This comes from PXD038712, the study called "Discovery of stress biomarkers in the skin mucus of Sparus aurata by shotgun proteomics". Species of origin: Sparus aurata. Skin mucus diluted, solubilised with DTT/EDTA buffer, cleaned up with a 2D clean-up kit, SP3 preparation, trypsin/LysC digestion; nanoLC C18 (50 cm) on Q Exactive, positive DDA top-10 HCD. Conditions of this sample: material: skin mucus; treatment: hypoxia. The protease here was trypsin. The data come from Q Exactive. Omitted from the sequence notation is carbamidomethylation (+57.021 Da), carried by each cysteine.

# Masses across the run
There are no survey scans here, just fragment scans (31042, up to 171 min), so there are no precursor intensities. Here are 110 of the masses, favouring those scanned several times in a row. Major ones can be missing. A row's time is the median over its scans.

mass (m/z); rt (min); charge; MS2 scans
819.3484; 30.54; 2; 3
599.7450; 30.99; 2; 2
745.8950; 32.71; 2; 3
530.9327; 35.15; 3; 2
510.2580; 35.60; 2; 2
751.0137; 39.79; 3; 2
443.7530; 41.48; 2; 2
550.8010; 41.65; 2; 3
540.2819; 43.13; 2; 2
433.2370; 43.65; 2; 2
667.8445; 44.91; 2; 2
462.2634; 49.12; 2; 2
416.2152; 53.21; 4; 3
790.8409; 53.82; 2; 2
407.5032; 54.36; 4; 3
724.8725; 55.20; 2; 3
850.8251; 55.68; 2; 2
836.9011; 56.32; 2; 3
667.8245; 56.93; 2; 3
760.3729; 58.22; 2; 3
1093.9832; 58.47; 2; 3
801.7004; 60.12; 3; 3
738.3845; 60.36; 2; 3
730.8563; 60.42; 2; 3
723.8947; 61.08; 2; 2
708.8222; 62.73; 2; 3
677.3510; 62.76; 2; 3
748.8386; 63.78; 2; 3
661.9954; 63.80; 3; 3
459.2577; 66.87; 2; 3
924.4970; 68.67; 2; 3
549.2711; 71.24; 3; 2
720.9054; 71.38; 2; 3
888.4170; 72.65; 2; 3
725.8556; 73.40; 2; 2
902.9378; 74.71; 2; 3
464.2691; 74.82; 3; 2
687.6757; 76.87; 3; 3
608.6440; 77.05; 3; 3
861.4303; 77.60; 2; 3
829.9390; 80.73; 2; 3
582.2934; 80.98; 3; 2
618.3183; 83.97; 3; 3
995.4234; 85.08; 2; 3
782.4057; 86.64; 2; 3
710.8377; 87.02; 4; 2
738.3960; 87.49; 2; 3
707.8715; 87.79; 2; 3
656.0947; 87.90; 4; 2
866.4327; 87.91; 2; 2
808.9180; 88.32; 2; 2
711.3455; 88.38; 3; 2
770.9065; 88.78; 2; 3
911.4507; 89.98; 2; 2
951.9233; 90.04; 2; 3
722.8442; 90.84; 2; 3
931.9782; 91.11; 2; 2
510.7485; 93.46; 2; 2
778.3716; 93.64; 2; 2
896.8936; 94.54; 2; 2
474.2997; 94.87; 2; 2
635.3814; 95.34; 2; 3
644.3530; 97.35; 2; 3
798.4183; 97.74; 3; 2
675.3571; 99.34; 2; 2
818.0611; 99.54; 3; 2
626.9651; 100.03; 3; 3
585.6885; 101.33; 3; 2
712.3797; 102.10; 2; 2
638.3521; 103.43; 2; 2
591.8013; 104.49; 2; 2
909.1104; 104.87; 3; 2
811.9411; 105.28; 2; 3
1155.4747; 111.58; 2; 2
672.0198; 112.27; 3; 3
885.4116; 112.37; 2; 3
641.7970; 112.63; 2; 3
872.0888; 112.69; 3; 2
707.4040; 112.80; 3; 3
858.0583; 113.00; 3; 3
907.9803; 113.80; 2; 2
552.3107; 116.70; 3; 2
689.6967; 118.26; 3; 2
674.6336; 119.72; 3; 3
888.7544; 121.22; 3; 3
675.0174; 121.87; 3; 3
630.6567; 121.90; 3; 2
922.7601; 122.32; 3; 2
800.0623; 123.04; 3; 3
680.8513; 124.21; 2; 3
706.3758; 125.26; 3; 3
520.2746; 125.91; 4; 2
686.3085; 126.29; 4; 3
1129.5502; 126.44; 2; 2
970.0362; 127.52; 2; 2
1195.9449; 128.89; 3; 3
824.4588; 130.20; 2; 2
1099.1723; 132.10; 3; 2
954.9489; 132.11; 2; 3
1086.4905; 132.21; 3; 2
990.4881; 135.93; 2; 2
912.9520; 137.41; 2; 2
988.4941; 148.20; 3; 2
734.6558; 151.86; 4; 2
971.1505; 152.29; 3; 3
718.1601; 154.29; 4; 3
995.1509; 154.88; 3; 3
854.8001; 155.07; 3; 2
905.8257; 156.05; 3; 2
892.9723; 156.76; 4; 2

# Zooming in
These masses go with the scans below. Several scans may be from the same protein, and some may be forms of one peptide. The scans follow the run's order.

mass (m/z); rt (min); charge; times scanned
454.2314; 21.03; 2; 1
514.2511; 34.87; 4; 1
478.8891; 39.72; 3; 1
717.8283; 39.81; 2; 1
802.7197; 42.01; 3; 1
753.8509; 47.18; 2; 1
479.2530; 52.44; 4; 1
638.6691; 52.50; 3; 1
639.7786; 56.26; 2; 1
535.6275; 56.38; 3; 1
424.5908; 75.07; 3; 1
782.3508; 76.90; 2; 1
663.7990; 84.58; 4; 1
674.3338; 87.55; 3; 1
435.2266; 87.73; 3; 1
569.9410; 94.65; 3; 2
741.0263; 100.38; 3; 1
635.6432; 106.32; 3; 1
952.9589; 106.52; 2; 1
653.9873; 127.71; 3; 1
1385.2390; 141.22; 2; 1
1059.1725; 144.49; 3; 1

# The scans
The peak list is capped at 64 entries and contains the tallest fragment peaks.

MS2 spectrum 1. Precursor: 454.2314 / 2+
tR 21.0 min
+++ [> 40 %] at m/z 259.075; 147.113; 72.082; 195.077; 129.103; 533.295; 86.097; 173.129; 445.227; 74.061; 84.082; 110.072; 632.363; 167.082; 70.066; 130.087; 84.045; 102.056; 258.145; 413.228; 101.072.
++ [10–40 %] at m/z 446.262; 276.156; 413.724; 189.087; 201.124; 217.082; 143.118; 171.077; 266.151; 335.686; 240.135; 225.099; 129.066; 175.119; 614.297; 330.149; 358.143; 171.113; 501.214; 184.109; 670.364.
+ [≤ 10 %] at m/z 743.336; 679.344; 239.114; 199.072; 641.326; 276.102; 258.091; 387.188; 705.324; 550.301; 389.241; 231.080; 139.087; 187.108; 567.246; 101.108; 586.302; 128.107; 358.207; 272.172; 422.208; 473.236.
Fragment matches:
259.08: b_2-NH3
147.11: y_1
72.08: imm V
129.10: y_1-H2O
533.30: y_5
86.10: imm L/I
445.23: prec-H2O(2+)
84.08: imm K-NH3
632.36: y_6
130.09: y_1-NH3
84.05: imm E-H2O
102.06: imm E
258.15: y_2-H2O
101.07: a_1
446.26: y_4
276.16: y_2
143.12: int(GL-CO)
614.30: b_6-H2O
358.14: b_3-NH3
171.11: int(GL)
501.21: b_5-H2O
743.34: b_7-H2O
276.10: b_2
258.09: b_2-H2O
387.19: int(SGLE)
389.24: y_3
187.11: int(VS)
101.11: imm K
Leading candidate: QM[Oxidation]VSGLEK
P(correct): 99%

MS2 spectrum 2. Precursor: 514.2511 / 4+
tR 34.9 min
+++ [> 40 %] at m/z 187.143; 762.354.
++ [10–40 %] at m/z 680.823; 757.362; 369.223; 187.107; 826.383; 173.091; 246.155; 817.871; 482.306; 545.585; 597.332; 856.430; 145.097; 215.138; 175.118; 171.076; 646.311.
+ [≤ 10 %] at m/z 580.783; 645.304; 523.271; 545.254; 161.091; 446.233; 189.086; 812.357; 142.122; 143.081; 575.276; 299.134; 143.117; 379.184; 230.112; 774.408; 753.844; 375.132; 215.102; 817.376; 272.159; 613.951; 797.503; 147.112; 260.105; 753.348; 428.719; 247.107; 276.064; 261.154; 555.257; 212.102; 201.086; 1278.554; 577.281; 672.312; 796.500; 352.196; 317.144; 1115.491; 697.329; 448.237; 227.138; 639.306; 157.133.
Fragment matches:
187.14: a_2
762.35: y_13(2+)
680.82: y_12(2+)
826.38: y_14(2+)
173.09: int(AE-CO)
246.16: y_2
817.87: y_14-NH3(2+)
215.14: b_2
175.12: y_1
171.08: int(ST-H2O)
646.31: y_6
580.78: y_10(2+)
645.30: y_11(2+)
523.27: y_9(2+)
161.09: int(ST-CO)
446.23: y_4
189.09: int(ST)
575.28: y_5
299.13: int(STQ-H2O)
230.11: int(TQ)
774.41: y_7
753.84: y_13-NH3(2+)
817.38: y_14-H2O(2+)
613.95: y_16(3+)
753.35: y_13-H2O(2+)
212.10: int(TQ-H2O)
201.09: int(AE)
672.31: y_12-NH3(2+)
317.14: int(STQ)
Leading candidate: TISTQYAEDRDKAEAEAR
P(correct): 99%

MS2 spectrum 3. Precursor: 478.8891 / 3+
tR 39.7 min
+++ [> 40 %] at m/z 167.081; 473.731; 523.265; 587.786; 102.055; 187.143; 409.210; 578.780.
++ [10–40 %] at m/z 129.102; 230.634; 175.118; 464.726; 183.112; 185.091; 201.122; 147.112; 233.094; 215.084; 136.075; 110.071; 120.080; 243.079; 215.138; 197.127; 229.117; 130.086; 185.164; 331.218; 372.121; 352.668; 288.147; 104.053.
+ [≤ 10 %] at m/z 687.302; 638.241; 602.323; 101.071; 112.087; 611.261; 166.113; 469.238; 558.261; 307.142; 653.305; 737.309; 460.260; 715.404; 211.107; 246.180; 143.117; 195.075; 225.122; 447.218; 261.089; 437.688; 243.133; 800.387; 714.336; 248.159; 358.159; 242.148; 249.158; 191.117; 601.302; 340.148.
Fragment matches:
473.73: y_7(2+)
523.27: y_8(2+)
587.79: y_9(2+)
102.06: a_1
409.21: y_6(2+)
578.78: y_9-H2O(2+)
230.63: y_3(2+)
175.12: y_1
464.73: y_7-H2O(2+)
201.12: int(EV-CO)
233.09: a_2
243.08: b_2-H2O
215.14: int(EL-CO)
229.12: int(EV)
331.22: y_2
372.12: b_3-H2O
352.67: y_5(2+)
288.15: y_4(2+)
104.05: imm M
687.30: y_5-NH3
112.09: imm R-NH3
166.11: y_2(2+)
558.26: y_4-NH3
653.31: y_10(2+)
460.26: y_3
211.11: int(EV-H2O)
225.12: int(EL-H2O)
261.09: b_2
243.13: int(EL)
800.39: y_6-NH3
358.16: int(EVE)
340.15: int(EVE-H2O)
Leading candidate: EMEVELEDERR
P(correct): 99%

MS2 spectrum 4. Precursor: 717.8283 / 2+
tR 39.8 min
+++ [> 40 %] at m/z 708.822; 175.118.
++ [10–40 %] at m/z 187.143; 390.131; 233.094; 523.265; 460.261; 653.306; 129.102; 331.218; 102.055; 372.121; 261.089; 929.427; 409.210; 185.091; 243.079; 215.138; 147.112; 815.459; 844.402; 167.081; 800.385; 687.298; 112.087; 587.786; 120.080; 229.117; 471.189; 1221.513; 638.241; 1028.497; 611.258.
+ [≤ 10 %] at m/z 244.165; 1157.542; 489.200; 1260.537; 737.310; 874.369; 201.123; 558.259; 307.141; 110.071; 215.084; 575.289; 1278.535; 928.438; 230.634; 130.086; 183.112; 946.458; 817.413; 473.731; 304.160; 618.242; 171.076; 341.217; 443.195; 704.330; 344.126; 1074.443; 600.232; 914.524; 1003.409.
The same neutral mass as scan 3, at another charge and at about the same time. Recurring here: that scan's y_1, y_2, y_3, y_6(2+), y_7(2+), y_8(2+), y_9(2+) and y_10(2+).
Fragment matches:
708.82: prec-H2O(2+)
175.12: y_1
390.13: b_3
233.09: a_2
523.27: y_8(2+)
460.26: y_3
653.31: y_10(2+)
331.22: y_2
102.06: a_1
372.12: b_3-H2O
261.09: b_2
929.43: y_7-NH3
409.21: y_6(2+)
243.08: b_2-H2O
800.39: y_6-NH3
687.30: y_5-NH3
112.09: imm R-NH3
587.79: y_9(2+)
229.12: int(EV)
471.19: b_4-H2O
1028.50: y_8-NH3
1157.54: y_9-NH3
489.20: b_4
1260.54: b_10
201.12: int(EV-CO)
558.26: y_4-NH3
575.29: y_4
928.44: y_7-H2O
946.46: y_7
817.41: y_6
473.73: y_7(2+)
618.24: b_5
704.33: y_5
600.23: b_5-H2O
Leading candidate: EMEVELEDERR
P(correct): 99%
Apparently also in the isolation window: TIFAEHVSDECK, 2+, precursor 718.33. Ions: y_1 147.11, b_2 215.14, y_2 307.14, y_5 638.24, y_6 737.31, y_7 874.37, y_8 1003.41, y_9 1074.44, y_10 1221.51

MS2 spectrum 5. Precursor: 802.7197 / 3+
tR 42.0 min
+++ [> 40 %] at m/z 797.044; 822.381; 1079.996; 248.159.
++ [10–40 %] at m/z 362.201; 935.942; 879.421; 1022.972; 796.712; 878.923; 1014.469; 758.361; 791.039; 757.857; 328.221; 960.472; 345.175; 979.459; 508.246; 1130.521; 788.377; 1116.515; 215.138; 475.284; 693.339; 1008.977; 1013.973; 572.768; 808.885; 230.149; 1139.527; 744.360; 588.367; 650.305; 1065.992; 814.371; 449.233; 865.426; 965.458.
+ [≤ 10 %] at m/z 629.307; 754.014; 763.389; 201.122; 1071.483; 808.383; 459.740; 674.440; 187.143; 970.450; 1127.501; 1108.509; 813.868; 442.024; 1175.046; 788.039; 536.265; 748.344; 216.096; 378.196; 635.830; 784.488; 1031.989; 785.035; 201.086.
Fragment matches:
797.04: prec-NH3(3+)
822.38: b_13(2+)
1080.00: b_18(2+)
248.16: y_2
362.20: y_3
935.94: b_15(2+)
879.42: b_14(2+) isotope
1022.97: b_17(2+)
796.71: prec-H2O(3+)
878.92: b_14(2+)
1014.47: b_17-NH3(2+)
758.36: b_12(2+) isotope
757.86: b_12(2+)
345.18: y_3-NH3
979.46: b_16(2+)
508.25: b_8(2+)
1130.52: b_19(2+)
1116.52: y_19-H2O(2+)
693.34: b_11(2+)
1013.97: b_17-H2O(2+)
572.77: b_9(2+)
230.15: y_2-H2O
744.36: b_6
650.31: y_6
814.37: b_13-NH3(2+) isotope
449.23: y_4
629.31: b_10(2+)
763.39: y_7
1071.48: b_18-NH3(2+)
970.45: b_16-H2O(2+)
1127.50: b_9-NH3
813.87: b_13-NH3(2+)
536.27: y_5
216.10: int(NT)
Leading candidate: RQTQTERDELQEEINSSNTK
P(correct): 99%

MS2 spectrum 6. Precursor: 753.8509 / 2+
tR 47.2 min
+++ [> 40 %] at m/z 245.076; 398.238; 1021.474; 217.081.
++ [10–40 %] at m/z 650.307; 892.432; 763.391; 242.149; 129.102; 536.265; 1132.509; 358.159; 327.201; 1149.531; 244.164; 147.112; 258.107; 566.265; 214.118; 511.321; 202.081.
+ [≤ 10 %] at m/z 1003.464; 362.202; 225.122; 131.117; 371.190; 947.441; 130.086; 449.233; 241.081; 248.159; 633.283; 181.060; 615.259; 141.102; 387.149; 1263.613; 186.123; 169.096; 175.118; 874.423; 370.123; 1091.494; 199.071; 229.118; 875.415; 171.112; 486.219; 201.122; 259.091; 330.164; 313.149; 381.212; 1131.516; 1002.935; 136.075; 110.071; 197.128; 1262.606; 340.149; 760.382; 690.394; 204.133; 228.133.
Compared with scan 5, this peptide measures about 899.45 Da lighter. Recurring here: that scan's y_2, y_3, y_4, y_5, y_6 and y_7.
Fragment matches:
245.08: b_2
1021.47: y_9
217.08: a_2
650.31: y_6
892.43: y_8
763.39: y_7
242.15: int(LQ)
129.10: y_1-H2O
536.27: y_5
1132.51: y_10-NH3
358.16: b_3
1149.53: y_10
147.11: y_1
258.11: int(QE)
566.27: y_10-H2O(2+)
202.08: int(NS)
1003.46: y_9-H2O
362.20: y_3
371.19: int(ELQ)
130.09: y_1-NH3
449.23: y_4
241.08: int(EE-H2O)
248.16: y_2
633.28: y_6-NH3
615.26: b_5
387.15: int(QEE)
1263.61: y_11 isotope
874.42: y_8-H2O
486.22: b_4
259.09: int(EE)
330.16: a_3
1131.52: y_10-H2O
1262.61: y_11
340.15: b_3-H2O
228.13: int(IN)
Leading candidate: DELQEEINSSNTK
P(correct): 99%

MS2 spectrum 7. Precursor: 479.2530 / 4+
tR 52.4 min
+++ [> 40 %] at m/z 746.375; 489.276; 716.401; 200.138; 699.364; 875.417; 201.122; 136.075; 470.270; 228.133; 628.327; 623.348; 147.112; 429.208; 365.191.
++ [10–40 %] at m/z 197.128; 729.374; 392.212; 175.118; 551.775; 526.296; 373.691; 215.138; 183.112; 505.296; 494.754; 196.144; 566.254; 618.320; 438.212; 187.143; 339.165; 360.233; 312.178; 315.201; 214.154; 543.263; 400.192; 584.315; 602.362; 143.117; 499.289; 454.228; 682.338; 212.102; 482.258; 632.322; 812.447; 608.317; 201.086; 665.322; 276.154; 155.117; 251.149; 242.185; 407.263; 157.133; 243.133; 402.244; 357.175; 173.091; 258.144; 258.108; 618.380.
Fragment matches:
746.38: y_7
489.28: y_4
699.36: b_6
875.42: y_8
628.33: b_5
147.11: y_1
429.21: y_8-H2O(2+)
551.78: y_10(2+)
373.69: y_7(2+)
494.75: y_9(2+)
618.32: y_5
438.21: y_8(2+)
339.17: int(NLE-H2O)
360.23: y_3
543.26: y_10-NH3(2+)
499.29: b_4
682.34: b_6-NH3
482.26: b_4-NH3
812.45: b_7
608.32: y_11(2+)
242.19: b_2
357.18: int(NLE)
258.11: int(EGA)
Leading candidate: KLEQEALNLEGAEEGRK
P(correct): 99%

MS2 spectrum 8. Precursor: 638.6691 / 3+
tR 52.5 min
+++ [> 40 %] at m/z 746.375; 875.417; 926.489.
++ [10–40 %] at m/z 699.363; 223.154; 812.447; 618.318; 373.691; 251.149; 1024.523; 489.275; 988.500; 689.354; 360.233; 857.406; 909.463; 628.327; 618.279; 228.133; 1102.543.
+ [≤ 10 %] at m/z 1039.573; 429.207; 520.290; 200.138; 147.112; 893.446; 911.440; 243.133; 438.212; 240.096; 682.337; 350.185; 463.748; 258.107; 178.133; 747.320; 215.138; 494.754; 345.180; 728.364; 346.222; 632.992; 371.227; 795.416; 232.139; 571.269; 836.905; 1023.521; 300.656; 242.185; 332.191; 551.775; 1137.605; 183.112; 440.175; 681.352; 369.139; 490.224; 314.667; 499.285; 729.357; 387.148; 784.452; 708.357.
Same neutral mass as scan 7, at another charge and at about the same time. Recurring here: scan 7's y_4, y_5, y_7, y_7(2+), y_8, y_8(2+), y_9(2+) and y_10(2+).
Fragment matches:
746.38: y_7
875.42: y_8
926.49: b_8
699.36: b_6
812.45: b_7
618.32: y_5
373.69: y_7(2+)
489.28: y_4
988.50: y_9
689.35: y_6
360.23: y_3
857.41: y_8-H2O
909.46: b_8-NH3
628.33: b_5
228.13: int(LN)
1102.54: y_10
1039.57: b_9
429.21: y_8-H2O(2+)
520.29: b_9(2+)
200.14: int(LN-CO)
147.11: y_1
893.45: y_16(2+)
243.13: int(LE)
438.21: y_8(2+)
240.10: int(EQ-H2O)
682.34: b_6-NH3
350.19: b_6(2+)
463.75: b_8(2+)
258.11: int(EQ)
215.14: int(LE-CO)
494.75: y_9(2+)
345.18: y_6(2+)
728.36: y_7-H2O
632.99: prec-NH3(3+)
371.23: b_3
795.42: b_7-NH3
836.91: y_15(2+)
300.66: y_5-H2O(2+)
242.19: b_2
551.78: y_10(2+)
681.35: b_6-H2O
369.14: int(EQE-H2O)
314.67: b_5(2+)
499.29: b_4
387.15: int(EQE)
784.45: a_7
708.36: y_13(2+)
Leading candidate: KLEQEALNLEGAEEGRK
P(correct): 99%

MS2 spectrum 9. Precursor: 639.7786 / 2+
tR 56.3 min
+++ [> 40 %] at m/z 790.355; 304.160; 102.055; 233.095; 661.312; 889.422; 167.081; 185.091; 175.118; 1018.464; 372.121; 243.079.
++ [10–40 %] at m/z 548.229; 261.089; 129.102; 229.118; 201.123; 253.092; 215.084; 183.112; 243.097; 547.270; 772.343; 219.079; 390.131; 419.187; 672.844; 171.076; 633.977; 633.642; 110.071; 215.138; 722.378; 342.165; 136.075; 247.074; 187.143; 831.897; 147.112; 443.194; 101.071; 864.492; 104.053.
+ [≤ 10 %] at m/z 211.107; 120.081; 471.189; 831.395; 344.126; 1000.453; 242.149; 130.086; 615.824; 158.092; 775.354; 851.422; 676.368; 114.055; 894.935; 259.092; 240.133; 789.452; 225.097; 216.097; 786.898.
Against scan 4, the neutral mass is about 156.10 Da lighter. Shared peaks include scan 4's b_2, b_3 and y_1. Moved by the same mass: scan 4's y_3 to 304.16 (y_2 here), y_4 to 419.19 (y_3 here), y_5 to 548.23 (y_4 here), y_6 to 661.31 (y_5 here), y_7 to 790.36 (y_6 here).
Fragment matches:
790.36: y_6
304.16: y_2
102.06: a_1
233.10: a_2
661.31: y_5
889.42: y_7
175.12: y_1
1018.46: y_8
372.12: b_3-H2O
243.08: b_2-H2O
548.23: y_4
261.09: b_2
229.12: int(EV)
201.12: int(EV-CO)
772.34: y_6-H2O
390.13: b_3
419.19: y_3
104.05: imm M
211.11: int(EV-H2O)
471.19: b_4-H2O
1000.45: y_8-H2O
158.09: y_1-NH3
Leading candidate: EMEVELEDER
P(correct): 99%

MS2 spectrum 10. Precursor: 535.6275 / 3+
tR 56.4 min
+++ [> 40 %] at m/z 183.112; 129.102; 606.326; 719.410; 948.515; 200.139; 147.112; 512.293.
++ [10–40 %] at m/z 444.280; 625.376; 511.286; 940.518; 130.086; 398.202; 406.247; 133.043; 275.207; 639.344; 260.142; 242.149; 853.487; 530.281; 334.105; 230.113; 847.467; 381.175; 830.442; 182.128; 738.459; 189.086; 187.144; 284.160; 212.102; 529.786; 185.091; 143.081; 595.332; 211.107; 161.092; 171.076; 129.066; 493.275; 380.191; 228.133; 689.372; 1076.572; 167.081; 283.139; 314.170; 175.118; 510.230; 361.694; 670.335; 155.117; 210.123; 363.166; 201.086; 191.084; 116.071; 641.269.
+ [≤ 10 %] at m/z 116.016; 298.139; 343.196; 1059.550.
Fragment matches:
129.10: y_1-H2O
606.33: y_5
719.41: y_6
948.52: y_8
200.14: a_2
147.11: y_1
511.29: b_5-H2O
130.09: y_1-NH3
398.20: b_4-H2O
406.25: y_3
275.21: y_2
639.34: b_6-H2O
260.14: int(MK)
242.15: int(LQ)
530.28: y_9-NH3(2+)
230.11: int(QT)
847.47: y_7
830.44: y_7-NH3
189.09: int(ST)
212.10: int(QT-H2O)
529.79: y_9-H2O(2+)
595.33: y_10(2+)
211.11: b_2-NH3
161.09: int(ST-CO)
171.08: int(ST-H2O)
228.13: b_2
689.37: y_12(2+)
1076.57: y_9
314.17: int(LAE)
210.12: b_2-H2O
201.09: int(AE)
298.14: b_3-NH3
343.20: int(TLQ)
1059.55: y_9-NH3
Leading candidate: QVSTLQTQLAEMKK
P(correct): 99%
Apparently also in the isolation window: MSDLLSIHR, 2+, precursor 536.28. Ions: y_1 175.12, b_3 334.11, y_4 512.29, y_5 625.38, y_6 738.46, y_7 853.49, y_8 940.52

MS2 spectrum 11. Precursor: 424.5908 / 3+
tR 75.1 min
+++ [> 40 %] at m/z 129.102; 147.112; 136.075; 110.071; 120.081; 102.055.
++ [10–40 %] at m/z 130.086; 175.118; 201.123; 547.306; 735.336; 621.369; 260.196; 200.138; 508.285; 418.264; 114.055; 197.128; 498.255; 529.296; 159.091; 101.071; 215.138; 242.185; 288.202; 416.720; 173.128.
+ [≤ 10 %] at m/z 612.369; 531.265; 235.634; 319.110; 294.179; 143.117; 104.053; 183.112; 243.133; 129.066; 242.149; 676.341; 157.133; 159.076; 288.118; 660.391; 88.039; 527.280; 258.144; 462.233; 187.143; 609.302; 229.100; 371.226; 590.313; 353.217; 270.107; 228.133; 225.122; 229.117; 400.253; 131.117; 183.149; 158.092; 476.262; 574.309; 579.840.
Fragment matches:
129.10: y_1-H2O
147.11: y_1
102.06: imm E
130.09: y_1-NH3
201.12: y_4-NH3(2+)
547.31: y_5
260.20: y_2
418.26: y_4
529.30: y_5-H2O
101.07: imm Q
242.19: b_2
612.37: b_5
288.12: int(EGT)
660.39: y_6
270.11: int(EGT-H2O)
400.25: y_4-H2O
579.84: y_10(2+)
Leading candidate: LKLQELEGTIK
P(correct): 99%

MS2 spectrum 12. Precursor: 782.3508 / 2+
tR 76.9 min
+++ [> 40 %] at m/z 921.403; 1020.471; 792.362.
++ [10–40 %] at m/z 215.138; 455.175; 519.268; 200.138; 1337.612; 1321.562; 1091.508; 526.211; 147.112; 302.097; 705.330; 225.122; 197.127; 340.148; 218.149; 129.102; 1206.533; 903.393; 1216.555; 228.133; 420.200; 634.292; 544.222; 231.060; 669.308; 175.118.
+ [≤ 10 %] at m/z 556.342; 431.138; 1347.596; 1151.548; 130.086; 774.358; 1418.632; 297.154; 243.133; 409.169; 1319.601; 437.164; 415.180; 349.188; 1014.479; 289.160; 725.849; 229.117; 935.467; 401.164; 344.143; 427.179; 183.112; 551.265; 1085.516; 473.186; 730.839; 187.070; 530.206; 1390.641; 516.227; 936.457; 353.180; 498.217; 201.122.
Fragment matches:
921.40: y_8
1020.47: y_9
792.36: y_7
215.14: a_2
455.18: b_4-H2O
519.27: y_4
1321.56: y_12
1091.51: y_10
526.21: b_5-H2O
302.10: int(DDA)
705.33: y_6
225.12: b_2-H2O
340.15: b_3-H2O
1206.53: y_11
903.39: y_8-H2O
420.20: y_3
634.29: y_5
544.22: b_5
231.06: int(DD)
175.12: y_1
774.36: y_7-H2O
243.13: b_2
415.18: int(LDDA)
289.16: y_2
229.12: int(LD)
401.16: int(DDAV)
344.14: int(LDD)
473.19: b_4
187.07: int(DA)
516.23: a_5
201.12: int(LD-CO)
Leading candidate: ELDDAVESADVMNR
P(correct): 99%
Apparently also in the isolation window: NLGESEIRDAMMAK, 2+, precursor 782.88. Ions: y_1 147.11, y_2 218.15, b_2 228.13, y_3 349.19, y_5 551.27, b_9 1014.48, b_10 1085.52, y_10 1151.55, b_11 1216.56, y_12 1337.61, b_12 1347.60, b_13 1418.63

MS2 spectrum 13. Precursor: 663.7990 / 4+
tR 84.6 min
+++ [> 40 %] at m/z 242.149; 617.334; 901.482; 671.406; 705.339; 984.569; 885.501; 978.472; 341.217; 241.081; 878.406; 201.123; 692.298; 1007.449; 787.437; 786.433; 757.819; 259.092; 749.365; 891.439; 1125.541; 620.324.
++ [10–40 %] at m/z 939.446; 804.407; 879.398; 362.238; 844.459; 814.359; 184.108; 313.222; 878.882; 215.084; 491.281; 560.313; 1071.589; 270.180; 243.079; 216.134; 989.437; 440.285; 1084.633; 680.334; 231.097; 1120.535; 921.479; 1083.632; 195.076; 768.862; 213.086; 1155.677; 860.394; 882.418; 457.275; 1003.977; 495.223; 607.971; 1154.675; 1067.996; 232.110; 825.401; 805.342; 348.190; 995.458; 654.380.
Fragment matches:
878.41: y_7
692.30: b_11-H2O(2+)
1007.45: y_8
757.82: b_12-H2O(2+)
749.37: y_6
620.32: y_5
939.45: y_15(2+)
362.24: y_3
814.36: b_13-H2O(2+)
878.88: b_14-H2O(2+)
491.28: y_4
243.08: b_2-NH3
989.44: y_8-H2O
1120.54: y_9
768.86: y_12(2+)
860.39: y_7-H2O
882.42: y_14(2+)
495.22: y_8-H2O(2+)
1068.00: y_17(2+)
232.11: a_2
825.40: y_13(2+)
Leading candidate: QMEEEQNNLREMLEEEEESKK
P(correct): 99%

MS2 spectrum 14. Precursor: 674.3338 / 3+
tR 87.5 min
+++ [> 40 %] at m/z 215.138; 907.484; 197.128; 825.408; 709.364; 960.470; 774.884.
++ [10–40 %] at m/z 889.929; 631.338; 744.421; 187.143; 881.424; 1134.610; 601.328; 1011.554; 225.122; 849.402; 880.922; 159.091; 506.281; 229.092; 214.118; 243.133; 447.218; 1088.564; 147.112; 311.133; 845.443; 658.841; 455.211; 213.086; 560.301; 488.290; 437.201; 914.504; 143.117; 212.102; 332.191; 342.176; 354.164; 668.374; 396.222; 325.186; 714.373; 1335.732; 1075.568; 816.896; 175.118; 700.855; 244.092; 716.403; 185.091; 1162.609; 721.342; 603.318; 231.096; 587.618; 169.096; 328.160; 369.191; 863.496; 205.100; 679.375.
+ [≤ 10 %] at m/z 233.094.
Fragment matches:
215.14: a_2
825.41: y_14(2+)
709.36: y_12(2+)
960.47: y_8
774.88: y_13(2+)
889.93: y_15(2+)
881.42: y_15-NH3(2+)
601.33: y_10(2+)
225.12: b_2-H2O
880.92: b_15(2+)
243.13: b_2
1088.56: y_9
147.11: y_1
845.44: y_7
658.84: y_11(2+)
455.21: b_4-H2O
213.09: int(ET-H2O)
488.29: y_4
332.19: y_3
354.16: b_3-H2O
816.90: y_14-NH3(2+)
700.86: y_12-NH3(2+)
716.40: y_6
603.32: y_5
231.10: int(ET)
205.10: int(TM-CO)
233.09: int(TM)
Leading candidate: ELETMTDLKDELDRANK
P(correct): 99%

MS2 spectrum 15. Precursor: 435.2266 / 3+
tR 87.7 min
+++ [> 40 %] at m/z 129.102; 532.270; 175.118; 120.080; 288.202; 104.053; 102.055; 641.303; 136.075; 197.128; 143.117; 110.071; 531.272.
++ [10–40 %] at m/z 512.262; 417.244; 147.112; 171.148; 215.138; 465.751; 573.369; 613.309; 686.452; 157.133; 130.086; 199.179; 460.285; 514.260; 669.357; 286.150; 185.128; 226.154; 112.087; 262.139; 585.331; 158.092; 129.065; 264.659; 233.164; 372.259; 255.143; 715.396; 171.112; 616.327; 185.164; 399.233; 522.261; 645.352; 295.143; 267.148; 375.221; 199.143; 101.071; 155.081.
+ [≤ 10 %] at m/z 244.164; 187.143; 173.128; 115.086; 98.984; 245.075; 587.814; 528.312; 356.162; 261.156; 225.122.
Fragment matches:
532.27: y_4
175.12: y_1
288.20: y_2
104.05: imm M
102.06: a_1
641.30: b_5-H2O
531.27: y_8(2+)
512.26: b_4-H2O
417.24: y_3
215.14: a_2
465.75: y_7(2+)
514.26: y_4-H2O
286.15: int(RE)
112.09: imm R-NH3
158.09: y_1-NH3
399.23: y_3-H2O
522.26: y_8-H2O(2+)
645.35: y_5
245.08: int(DE)
587.81: y_9(2+)
356.16: b_3-H2O
225.12: b_2-H2O
Leading candidate: ELMRELDELR
P(correct): 99%

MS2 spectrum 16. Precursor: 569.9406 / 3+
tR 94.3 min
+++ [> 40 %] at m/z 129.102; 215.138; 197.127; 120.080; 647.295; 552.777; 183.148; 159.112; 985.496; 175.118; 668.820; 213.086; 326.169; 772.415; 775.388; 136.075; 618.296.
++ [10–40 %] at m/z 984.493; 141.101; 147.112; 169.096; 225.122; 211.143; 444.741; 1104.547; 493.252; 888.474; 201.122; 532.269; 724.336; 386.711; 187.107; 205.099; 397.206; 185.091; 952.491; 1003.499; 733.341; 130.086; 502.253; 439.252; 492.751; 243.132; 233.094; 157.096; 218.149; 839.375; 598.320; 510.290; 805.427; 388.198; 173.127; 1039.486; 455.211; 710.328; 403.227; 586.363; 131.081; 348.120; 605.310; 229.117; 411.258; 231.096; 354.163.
Relative to scan 14, this peptide measures about 313.18 Da lighter. The peaks in common include scan 14's b_2. Moved by the same mass, divided by the ion's charge: scan 14's y_6 to 403.23 (y_3 here), y_7 to 532.27 (y_4 here), y_8 to 647.30 (y_5 here), y_9 to 775.39 (y_6 here), y_10(2+) to 444.74 (y_7(2+) here).
Fragment matches:
215.14: a_2
647.30: y_5
552.78: y_9(2+)
985.50: y_8-H2O
175.12: y_1
668.82: y_11(2+)
775.39: y_6
618.30: y_10(2+)
225.12: b_2-H2O
444.74: y_7(2+)
1104.55: y_9
493.25: y_8-H2O(2+)
888.47: y_7
532.27: y_4
724.34: y_12-H2O(2+)
1003.50: y_8
733.34: y_12(2+)
502.25: y_8(2+)
243.13: b_2
388.20: y_6(2+)
455.21: b_4-H2O
403.23: y_3
348.12: int(MTD)
354.16: b_3-H2O
Leading candidate: ELETMTDLKDELDR
P(correct): 99%
Apparently also in the isolation window: APLDIPIPDPAKEEAK, 3+, precursor 568.65. Ions: y_1 147.11, b_2 169.10, y_2 218.15, b_4 397.21, b_5 510.29, y_7 772.42, y_9 984.49

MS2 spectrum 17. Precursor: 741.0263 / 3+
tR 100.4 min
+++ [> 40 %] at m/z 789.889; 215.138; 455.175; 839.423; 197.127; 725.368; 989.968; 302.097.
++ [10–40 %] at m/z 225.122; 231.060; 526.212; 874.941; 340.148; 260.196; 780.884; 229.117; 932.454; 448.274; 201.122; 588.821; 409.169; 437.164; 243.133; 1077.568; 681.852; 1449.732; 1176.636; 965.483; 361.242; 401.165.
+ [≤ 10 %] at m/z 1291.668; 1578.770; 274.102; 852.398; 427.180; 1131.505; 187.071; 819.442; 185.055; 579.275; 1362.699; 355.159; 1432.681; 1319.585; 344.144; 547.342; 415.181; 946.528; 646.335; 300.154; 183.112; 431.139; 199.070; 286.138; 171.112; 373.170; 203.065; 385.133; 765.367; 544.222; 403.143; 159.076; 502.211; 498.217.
Against scan 12, this peptide measures about 657.37 Da heavier. The peaks in common include that scan's b_2 and b_5. Moved by the same mass: that scan's y_2 to 946.53 (y_8 here), y_3 to 1077.57 (y_9 here), y_4 to 1176.64 (y_10 here), y_5 to 1291.67 (y_11 here), y_6 to 1362.70 (y_12 here).
Fragment matches:
789.89: y_14(2+)
215.14: a_2
455.18: b_4-H2O
839.42: y_15(2+)
725.37: y_13(2+)
989.97: y_18(2+)
302.10: int(DDA)
225.12: b_2-H2O
231.06: int(DD)
526.21: b_5-H2O
874.94: y_16(2+)
340.15: b_3-H2O
260.20: y_2
780.88: y_14-H2O(2+)
229.12: int(LD)
932.45: y_17(2+)
448.27: y_4
201.12: int(LD-CO)
588.82: y_10(2+)
243.13: b_2
1077.57: y_9
681.85: y_12(2+)
1449.73: y_13
1176.64: y_10
361.24: y_3
401.17: int(DDAV)
1291.67: y_11
1578.77: y_14
274.10: int(SAD)
187.07: int(DA)
1362.70: y_12
344.14: int(LDD)
547.34: y_5
415.18: int(LDDA)
946.53: y_8
646.34: y_11(2+)
300.15: int(AVE)
286.14: int(DAV)
171.11: int(AV)
373.17: int(SADV)
203.07: int(DD-CO)
544.22: b_5
403.14: int(ESAD)
159.08: int(SA)
Leading candidate: ELDDAVESADVMNREVSTLK
P(correct): 99%

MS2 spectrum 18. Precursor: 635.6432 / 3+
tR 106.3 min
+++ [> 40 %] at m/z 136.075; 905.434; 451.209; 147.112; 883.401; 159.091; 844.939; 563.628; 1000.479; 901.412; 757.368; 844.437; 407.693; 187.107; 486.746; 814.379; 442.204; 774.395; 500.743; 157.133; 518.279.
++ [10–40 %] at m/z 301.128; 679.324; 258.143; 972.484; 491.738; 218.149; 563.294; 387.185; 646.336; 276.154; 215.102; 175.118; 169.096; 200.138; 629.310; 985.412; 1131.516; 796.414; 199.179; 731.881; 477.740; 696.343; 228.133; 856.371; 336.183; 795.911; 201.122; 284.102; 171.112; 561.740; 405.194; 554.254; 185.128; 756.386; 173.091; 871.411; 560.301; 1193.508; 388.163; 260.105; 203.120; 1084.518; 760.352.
Fragment matches:
136.08: imm Y
905.43: y_7
451.21: b_7(2+)
147.11: y_1
883.40: b_7-H2O
1000.48: b_8
901.41: b_7
757.37: y_6-NH3
407.69: b_6(2+)
187.11: int(SV)
814.38: b_6
442.20: b_7-H2O(2+)
774.40: y_6
500.74: b_8(2+)
518.28: y_4
301.13: b_2
258.14: y_2-H2O
972.48: a_8
491.74: b_8-H2O(2+)
387.19: y_3-H2O
646.34: y_5
276.15: y_2
169.10: int(SV-H2O)
629.31: y_5-NH3
1131.52: b_9
405.19: y_3
756.39: y_6-H2O
388.16: int(MQQ)
260.11: int(MQ)
Leading candidate: YHRELDSVMQQLEEK
P(correct): 99%

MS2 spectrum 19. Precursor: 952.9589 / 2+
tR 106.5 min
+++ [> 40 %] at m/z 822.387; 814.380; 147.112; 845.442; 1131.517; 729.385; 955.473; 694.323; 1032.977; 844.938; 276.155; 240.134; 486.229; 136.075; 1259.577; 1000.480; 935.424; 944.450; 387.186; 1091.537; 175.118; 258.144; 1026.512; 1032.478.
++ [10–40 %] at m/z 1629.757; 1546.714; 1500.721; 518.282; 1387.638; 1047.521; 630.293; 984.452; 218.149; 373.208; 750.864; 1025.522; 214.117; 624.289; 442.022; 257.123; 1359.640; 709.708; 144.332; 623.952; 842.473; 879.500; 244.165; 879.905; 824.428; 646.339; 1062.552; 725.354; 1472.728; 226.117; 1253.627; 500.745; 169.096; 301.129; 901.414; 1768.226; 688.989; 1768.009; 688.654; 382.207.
Same neutral mass as scan 18, at another charge and at about the same time. Shared peaks include scan 18's b_7, b_8, b_8(2+), b_9, y_1, y_2, y_4 and y_5.
Fragment matches:
814.38: b_6
147.11: y_1
1131.52: b_9
694.32: b_11(2+)
276.16: y_2
136.08: imm Y
1259.58: b_10
1000.48: b_8
944.45: prec-NH3(2+)
387.19: y_3-H2O
1091.54: y_9
258.14: y_2-H2O
1629.76: b_13
1500.72: b_12
518.28: y_4
1387.64: b_11
630.29: b_10(2+)
750.86: b_12(2+)
257.12: int(QQ)
1359.64: a_11
879.91: b_14(2+)
646.34: y_5
1472.73: a_12
500.75: b_8(2+)
301.13: b_2
901.41: b_7
Leading candidate: YHRELDSVMQQLEEK
P(correct): 99%

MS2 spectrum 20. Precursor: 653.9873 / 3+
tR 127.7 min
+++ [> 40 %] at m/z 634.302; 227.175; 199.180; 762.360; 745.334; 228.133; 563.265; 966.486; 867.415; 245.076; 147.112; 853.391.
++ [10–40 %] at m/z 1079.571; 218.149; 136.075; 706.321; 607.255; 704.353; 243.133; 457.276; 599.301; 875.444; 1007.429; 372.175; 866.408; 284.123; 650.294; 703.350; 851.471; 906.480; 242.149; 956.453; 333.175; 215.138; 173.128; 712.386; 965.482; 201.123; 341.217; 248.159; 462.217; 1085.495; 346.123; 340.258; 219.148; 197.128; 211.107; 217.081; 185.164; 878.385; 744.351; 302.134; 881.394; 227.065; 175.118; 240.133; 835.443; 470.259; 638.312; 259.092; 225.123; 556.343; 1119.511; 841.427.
Fragment matches:
634.30: y_6
762.36: y_7
745.33: y_7-NH3
228.13: b_2
563.27: y_5
147.11: y_1
218.15: y_2
599.30: b_5
875.44: y_8
372.18: int(LEE)
284.12: int(ATE-H2O)
956.45: b_8
333.18: y_3
712.39: b_6
201.12: y_2-NH3
341.22: b_3
462.22: y_4
1085.50: b_9
346.12: int(TED)
211.11: b_2-NH3
744.35: y_7-H2O
302.13: int(ATE)
470.26: b_4
1119.51: y_10
841.43: b_7
Leading candidate: VQLEELEDELQATEDAK
P(correct): 99%
Apparently also in the isolation window: KFMQDPMEVFVDDETK, 3+, precursor 653.63. Ions: y_2 248.16, y_5 607.26, b_5 650.29, y_6 706.32, y_7 853.39, b_7 878.39, b_8 1007.43

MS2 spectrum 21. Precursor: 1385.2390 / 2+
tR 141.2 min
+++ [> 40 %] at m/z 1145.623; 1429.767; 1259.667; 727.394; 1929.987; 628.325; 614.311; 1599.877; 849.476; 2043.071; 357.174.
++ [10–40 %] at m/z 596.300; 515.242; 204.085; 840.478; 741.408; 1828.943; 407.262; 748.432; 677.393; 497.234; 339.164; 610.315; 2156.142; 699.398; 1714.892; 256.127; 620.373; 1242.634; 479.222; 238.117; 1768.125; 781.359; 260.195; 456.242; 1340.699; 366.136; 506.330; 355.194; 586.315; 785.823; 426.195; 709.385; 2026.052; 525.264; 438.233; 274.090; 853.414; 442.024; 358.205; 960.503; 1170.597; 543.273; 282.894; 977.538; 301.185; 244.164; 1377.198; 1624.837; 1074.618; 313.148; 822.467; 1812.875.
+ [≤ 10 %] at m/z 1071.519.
Fragment matches:
1145.62: y_11
1429.77: y_14
1259.67: y_12
727.39: b_8
1929.99: y_19
614.31: b_7
1599.88: y_16
849.48: y_8
2043.07: y_20
357.17: int(PSAT)
596.30: b_7-H2O
515.24: int(PSATSA)
840.48: b_9
1828.94: y_18
407.26: y_3
748.43: y_7
677.39: y_6
2156.14: y_21
699.40: a_8
1714.89: y_17
256.13: int(PSA)
620.37: y_5
1242.63: y_12-NH3
238.12: int(PSA-H2O)
260.20: y_2
456.24: b_5
1340.70: b_14
506.33: y_4
355.19: b_4
586.32: a_7
709.39: b_8-H2O
2026.05: y_20-NH3
525.26: b_6-H2O
438.23: b_5-H2O
960.50: y_9-NH3
1170.60: b_12
543.27: b_6
977.54: y_9
1624.84: b_17
822.47: b_9-H2O
Leading candidate: VPSATSAIITNDGIGINPAQTAGNVFLK
P(correct): 99%

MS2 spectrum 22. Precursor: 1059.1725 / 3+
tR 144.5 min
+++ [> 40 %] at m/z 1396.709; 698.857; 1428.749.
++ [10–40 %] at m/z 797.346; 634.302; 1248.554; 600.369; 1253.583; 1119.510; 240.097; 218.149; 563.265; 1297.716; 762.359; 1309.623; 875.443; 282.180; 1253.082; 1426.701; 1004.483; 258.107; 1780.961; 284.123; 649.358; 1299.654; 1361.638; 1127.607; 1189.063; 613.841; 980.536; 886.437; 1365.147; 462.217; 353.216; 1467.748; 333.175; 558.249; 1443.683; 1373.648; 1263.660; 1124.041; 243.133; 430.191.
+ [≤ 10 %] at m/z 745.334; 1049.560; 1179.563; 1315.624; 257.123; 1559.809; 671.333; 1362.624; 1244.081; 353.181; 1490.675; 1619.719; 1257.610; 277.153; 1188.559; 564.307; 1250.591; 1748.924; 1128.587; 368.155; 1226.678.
Against scan 20, the neutral mass is about 1215.56 Da heavier. Shared peaks include that scan's y_2, y_3, y_4, y_5, y_6, y_7, y_8 and y_10. Shifted by that mass: that scan's b_2 to 1443.68 (b_12 here).
Fragment matches:
634.30: y_6
1248.55: y_11
1253.58: y_21(2+) isotope
1119.51: y_10
218.15: y_2
563.27: y_5
762.36: y_7
1309.62: y_22(2+)
875.44: y_8
1253.08: y_21(2+)
1004.48: y_9
284.12: b_3-H2O
1361.64: y_12
1189.06: y_20(2+) isotope
1365.15: y_23-NH3(2+)
462.22: y_4
333.18: y_3
558.25: b_5
1443.68: b_12
1373.65: y_23(2+)
1124.04: y_19(2+)
430.19: b_4
745.33: y_7-NH3
1179.56: y_20-H2O(2+)
1315.62: b_11
671.33: b_6
1244.08: y_21-H2O(2+)
1490.68: y_13
1619.72: y_14
1188.56: y_20(2+)
Leading candidate: ATEQQLEEMRVQLEELEDELQATEDAK
P(correct): 99%
Apparently also in the isolation window: KLIGDPNLEFVAMPALAPPEVQMDPTLAAK, 3+, precursor 1059.56. Ions: y_6 600.37, b_9 980.54, b_10 1127.61, b_11 1226.68, b_12 1297.72, y_12 1299.65, y_13 1396.71, b_13 1428.75, y_14 1467.75, y_17 1748.92, b_17 1780.96

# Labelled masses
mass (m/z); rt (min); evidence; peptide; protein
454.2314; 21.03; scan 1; QM[Oxidation]VSGLEK; MYH9
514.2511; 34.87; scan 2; TISTQYAEDRDKAEAEAR; MYH9
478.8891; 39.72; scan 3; EMEVELEDERR; MYH9
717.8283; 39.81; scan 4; EMEVELEDERR; MYH9
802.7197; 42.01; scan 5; RQTQTERDELQEEINSSNTK; MYH9
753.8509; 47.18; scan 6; DELQEEINSSNTK; MYH9
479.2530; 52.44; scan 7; KLEQEALNLEGAEEGRK; MYH9
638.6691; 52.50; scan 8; KLEQEALNLEGAEEGRK; MYH9
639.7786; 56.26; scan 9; EMEVELEDER; MYH9
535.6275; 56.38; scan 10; QVSTLQTQLAEMKK; MYH9
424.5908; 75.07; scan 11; LKLQELEGTIK; MYH9
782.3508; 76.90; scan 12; ELDDAVESADVMNR; MYH9
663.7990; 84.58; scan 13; QMEEEQNNLREMLEEEEESKK; MYH9
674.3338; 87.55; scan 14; ELETMTDLKDELDRANK; MYH9
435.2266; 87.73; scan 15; ELMRELDELR; MYH9
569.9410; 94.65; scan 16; ELETMTDLKDELDR; MYH9
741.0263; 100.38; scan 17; ELDDAVESADVMNREVSTLK; MYH9
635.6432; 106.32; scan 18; YHRELDSVMQQLEEK; MYH9
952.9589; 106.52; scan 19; YHRELDSVMQQLEEK; MYH9
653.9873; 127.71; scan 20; VQLEELEDELQATEDAK; MYH9
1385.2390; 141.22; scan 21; VPSATSAIITNDGIGINPAQTAGNVFLK; UFM1
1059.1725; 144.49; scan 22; ATEQQLEEMRVQLEELEDELQATEDAK; MYH9

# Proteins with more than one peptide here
- Scans 1, 2, 3, 4, 5, 6, 7, 8, 9, 10, 11, 12, 13, 14, 15, 16, 17, 18, 19, 20 and 22: 18 peptides of Myosin-9 (MYH9, A0A671YFK1). These scans cover residues 1337-1357, 1362-1392, 1394-1408, 1438-1445, 1459-1476, 1488-1504, 1533-1559, 1597-1607, 1653-1662, 1701-1720, 1796-1806 and 1903-1922 of its 1960 residues.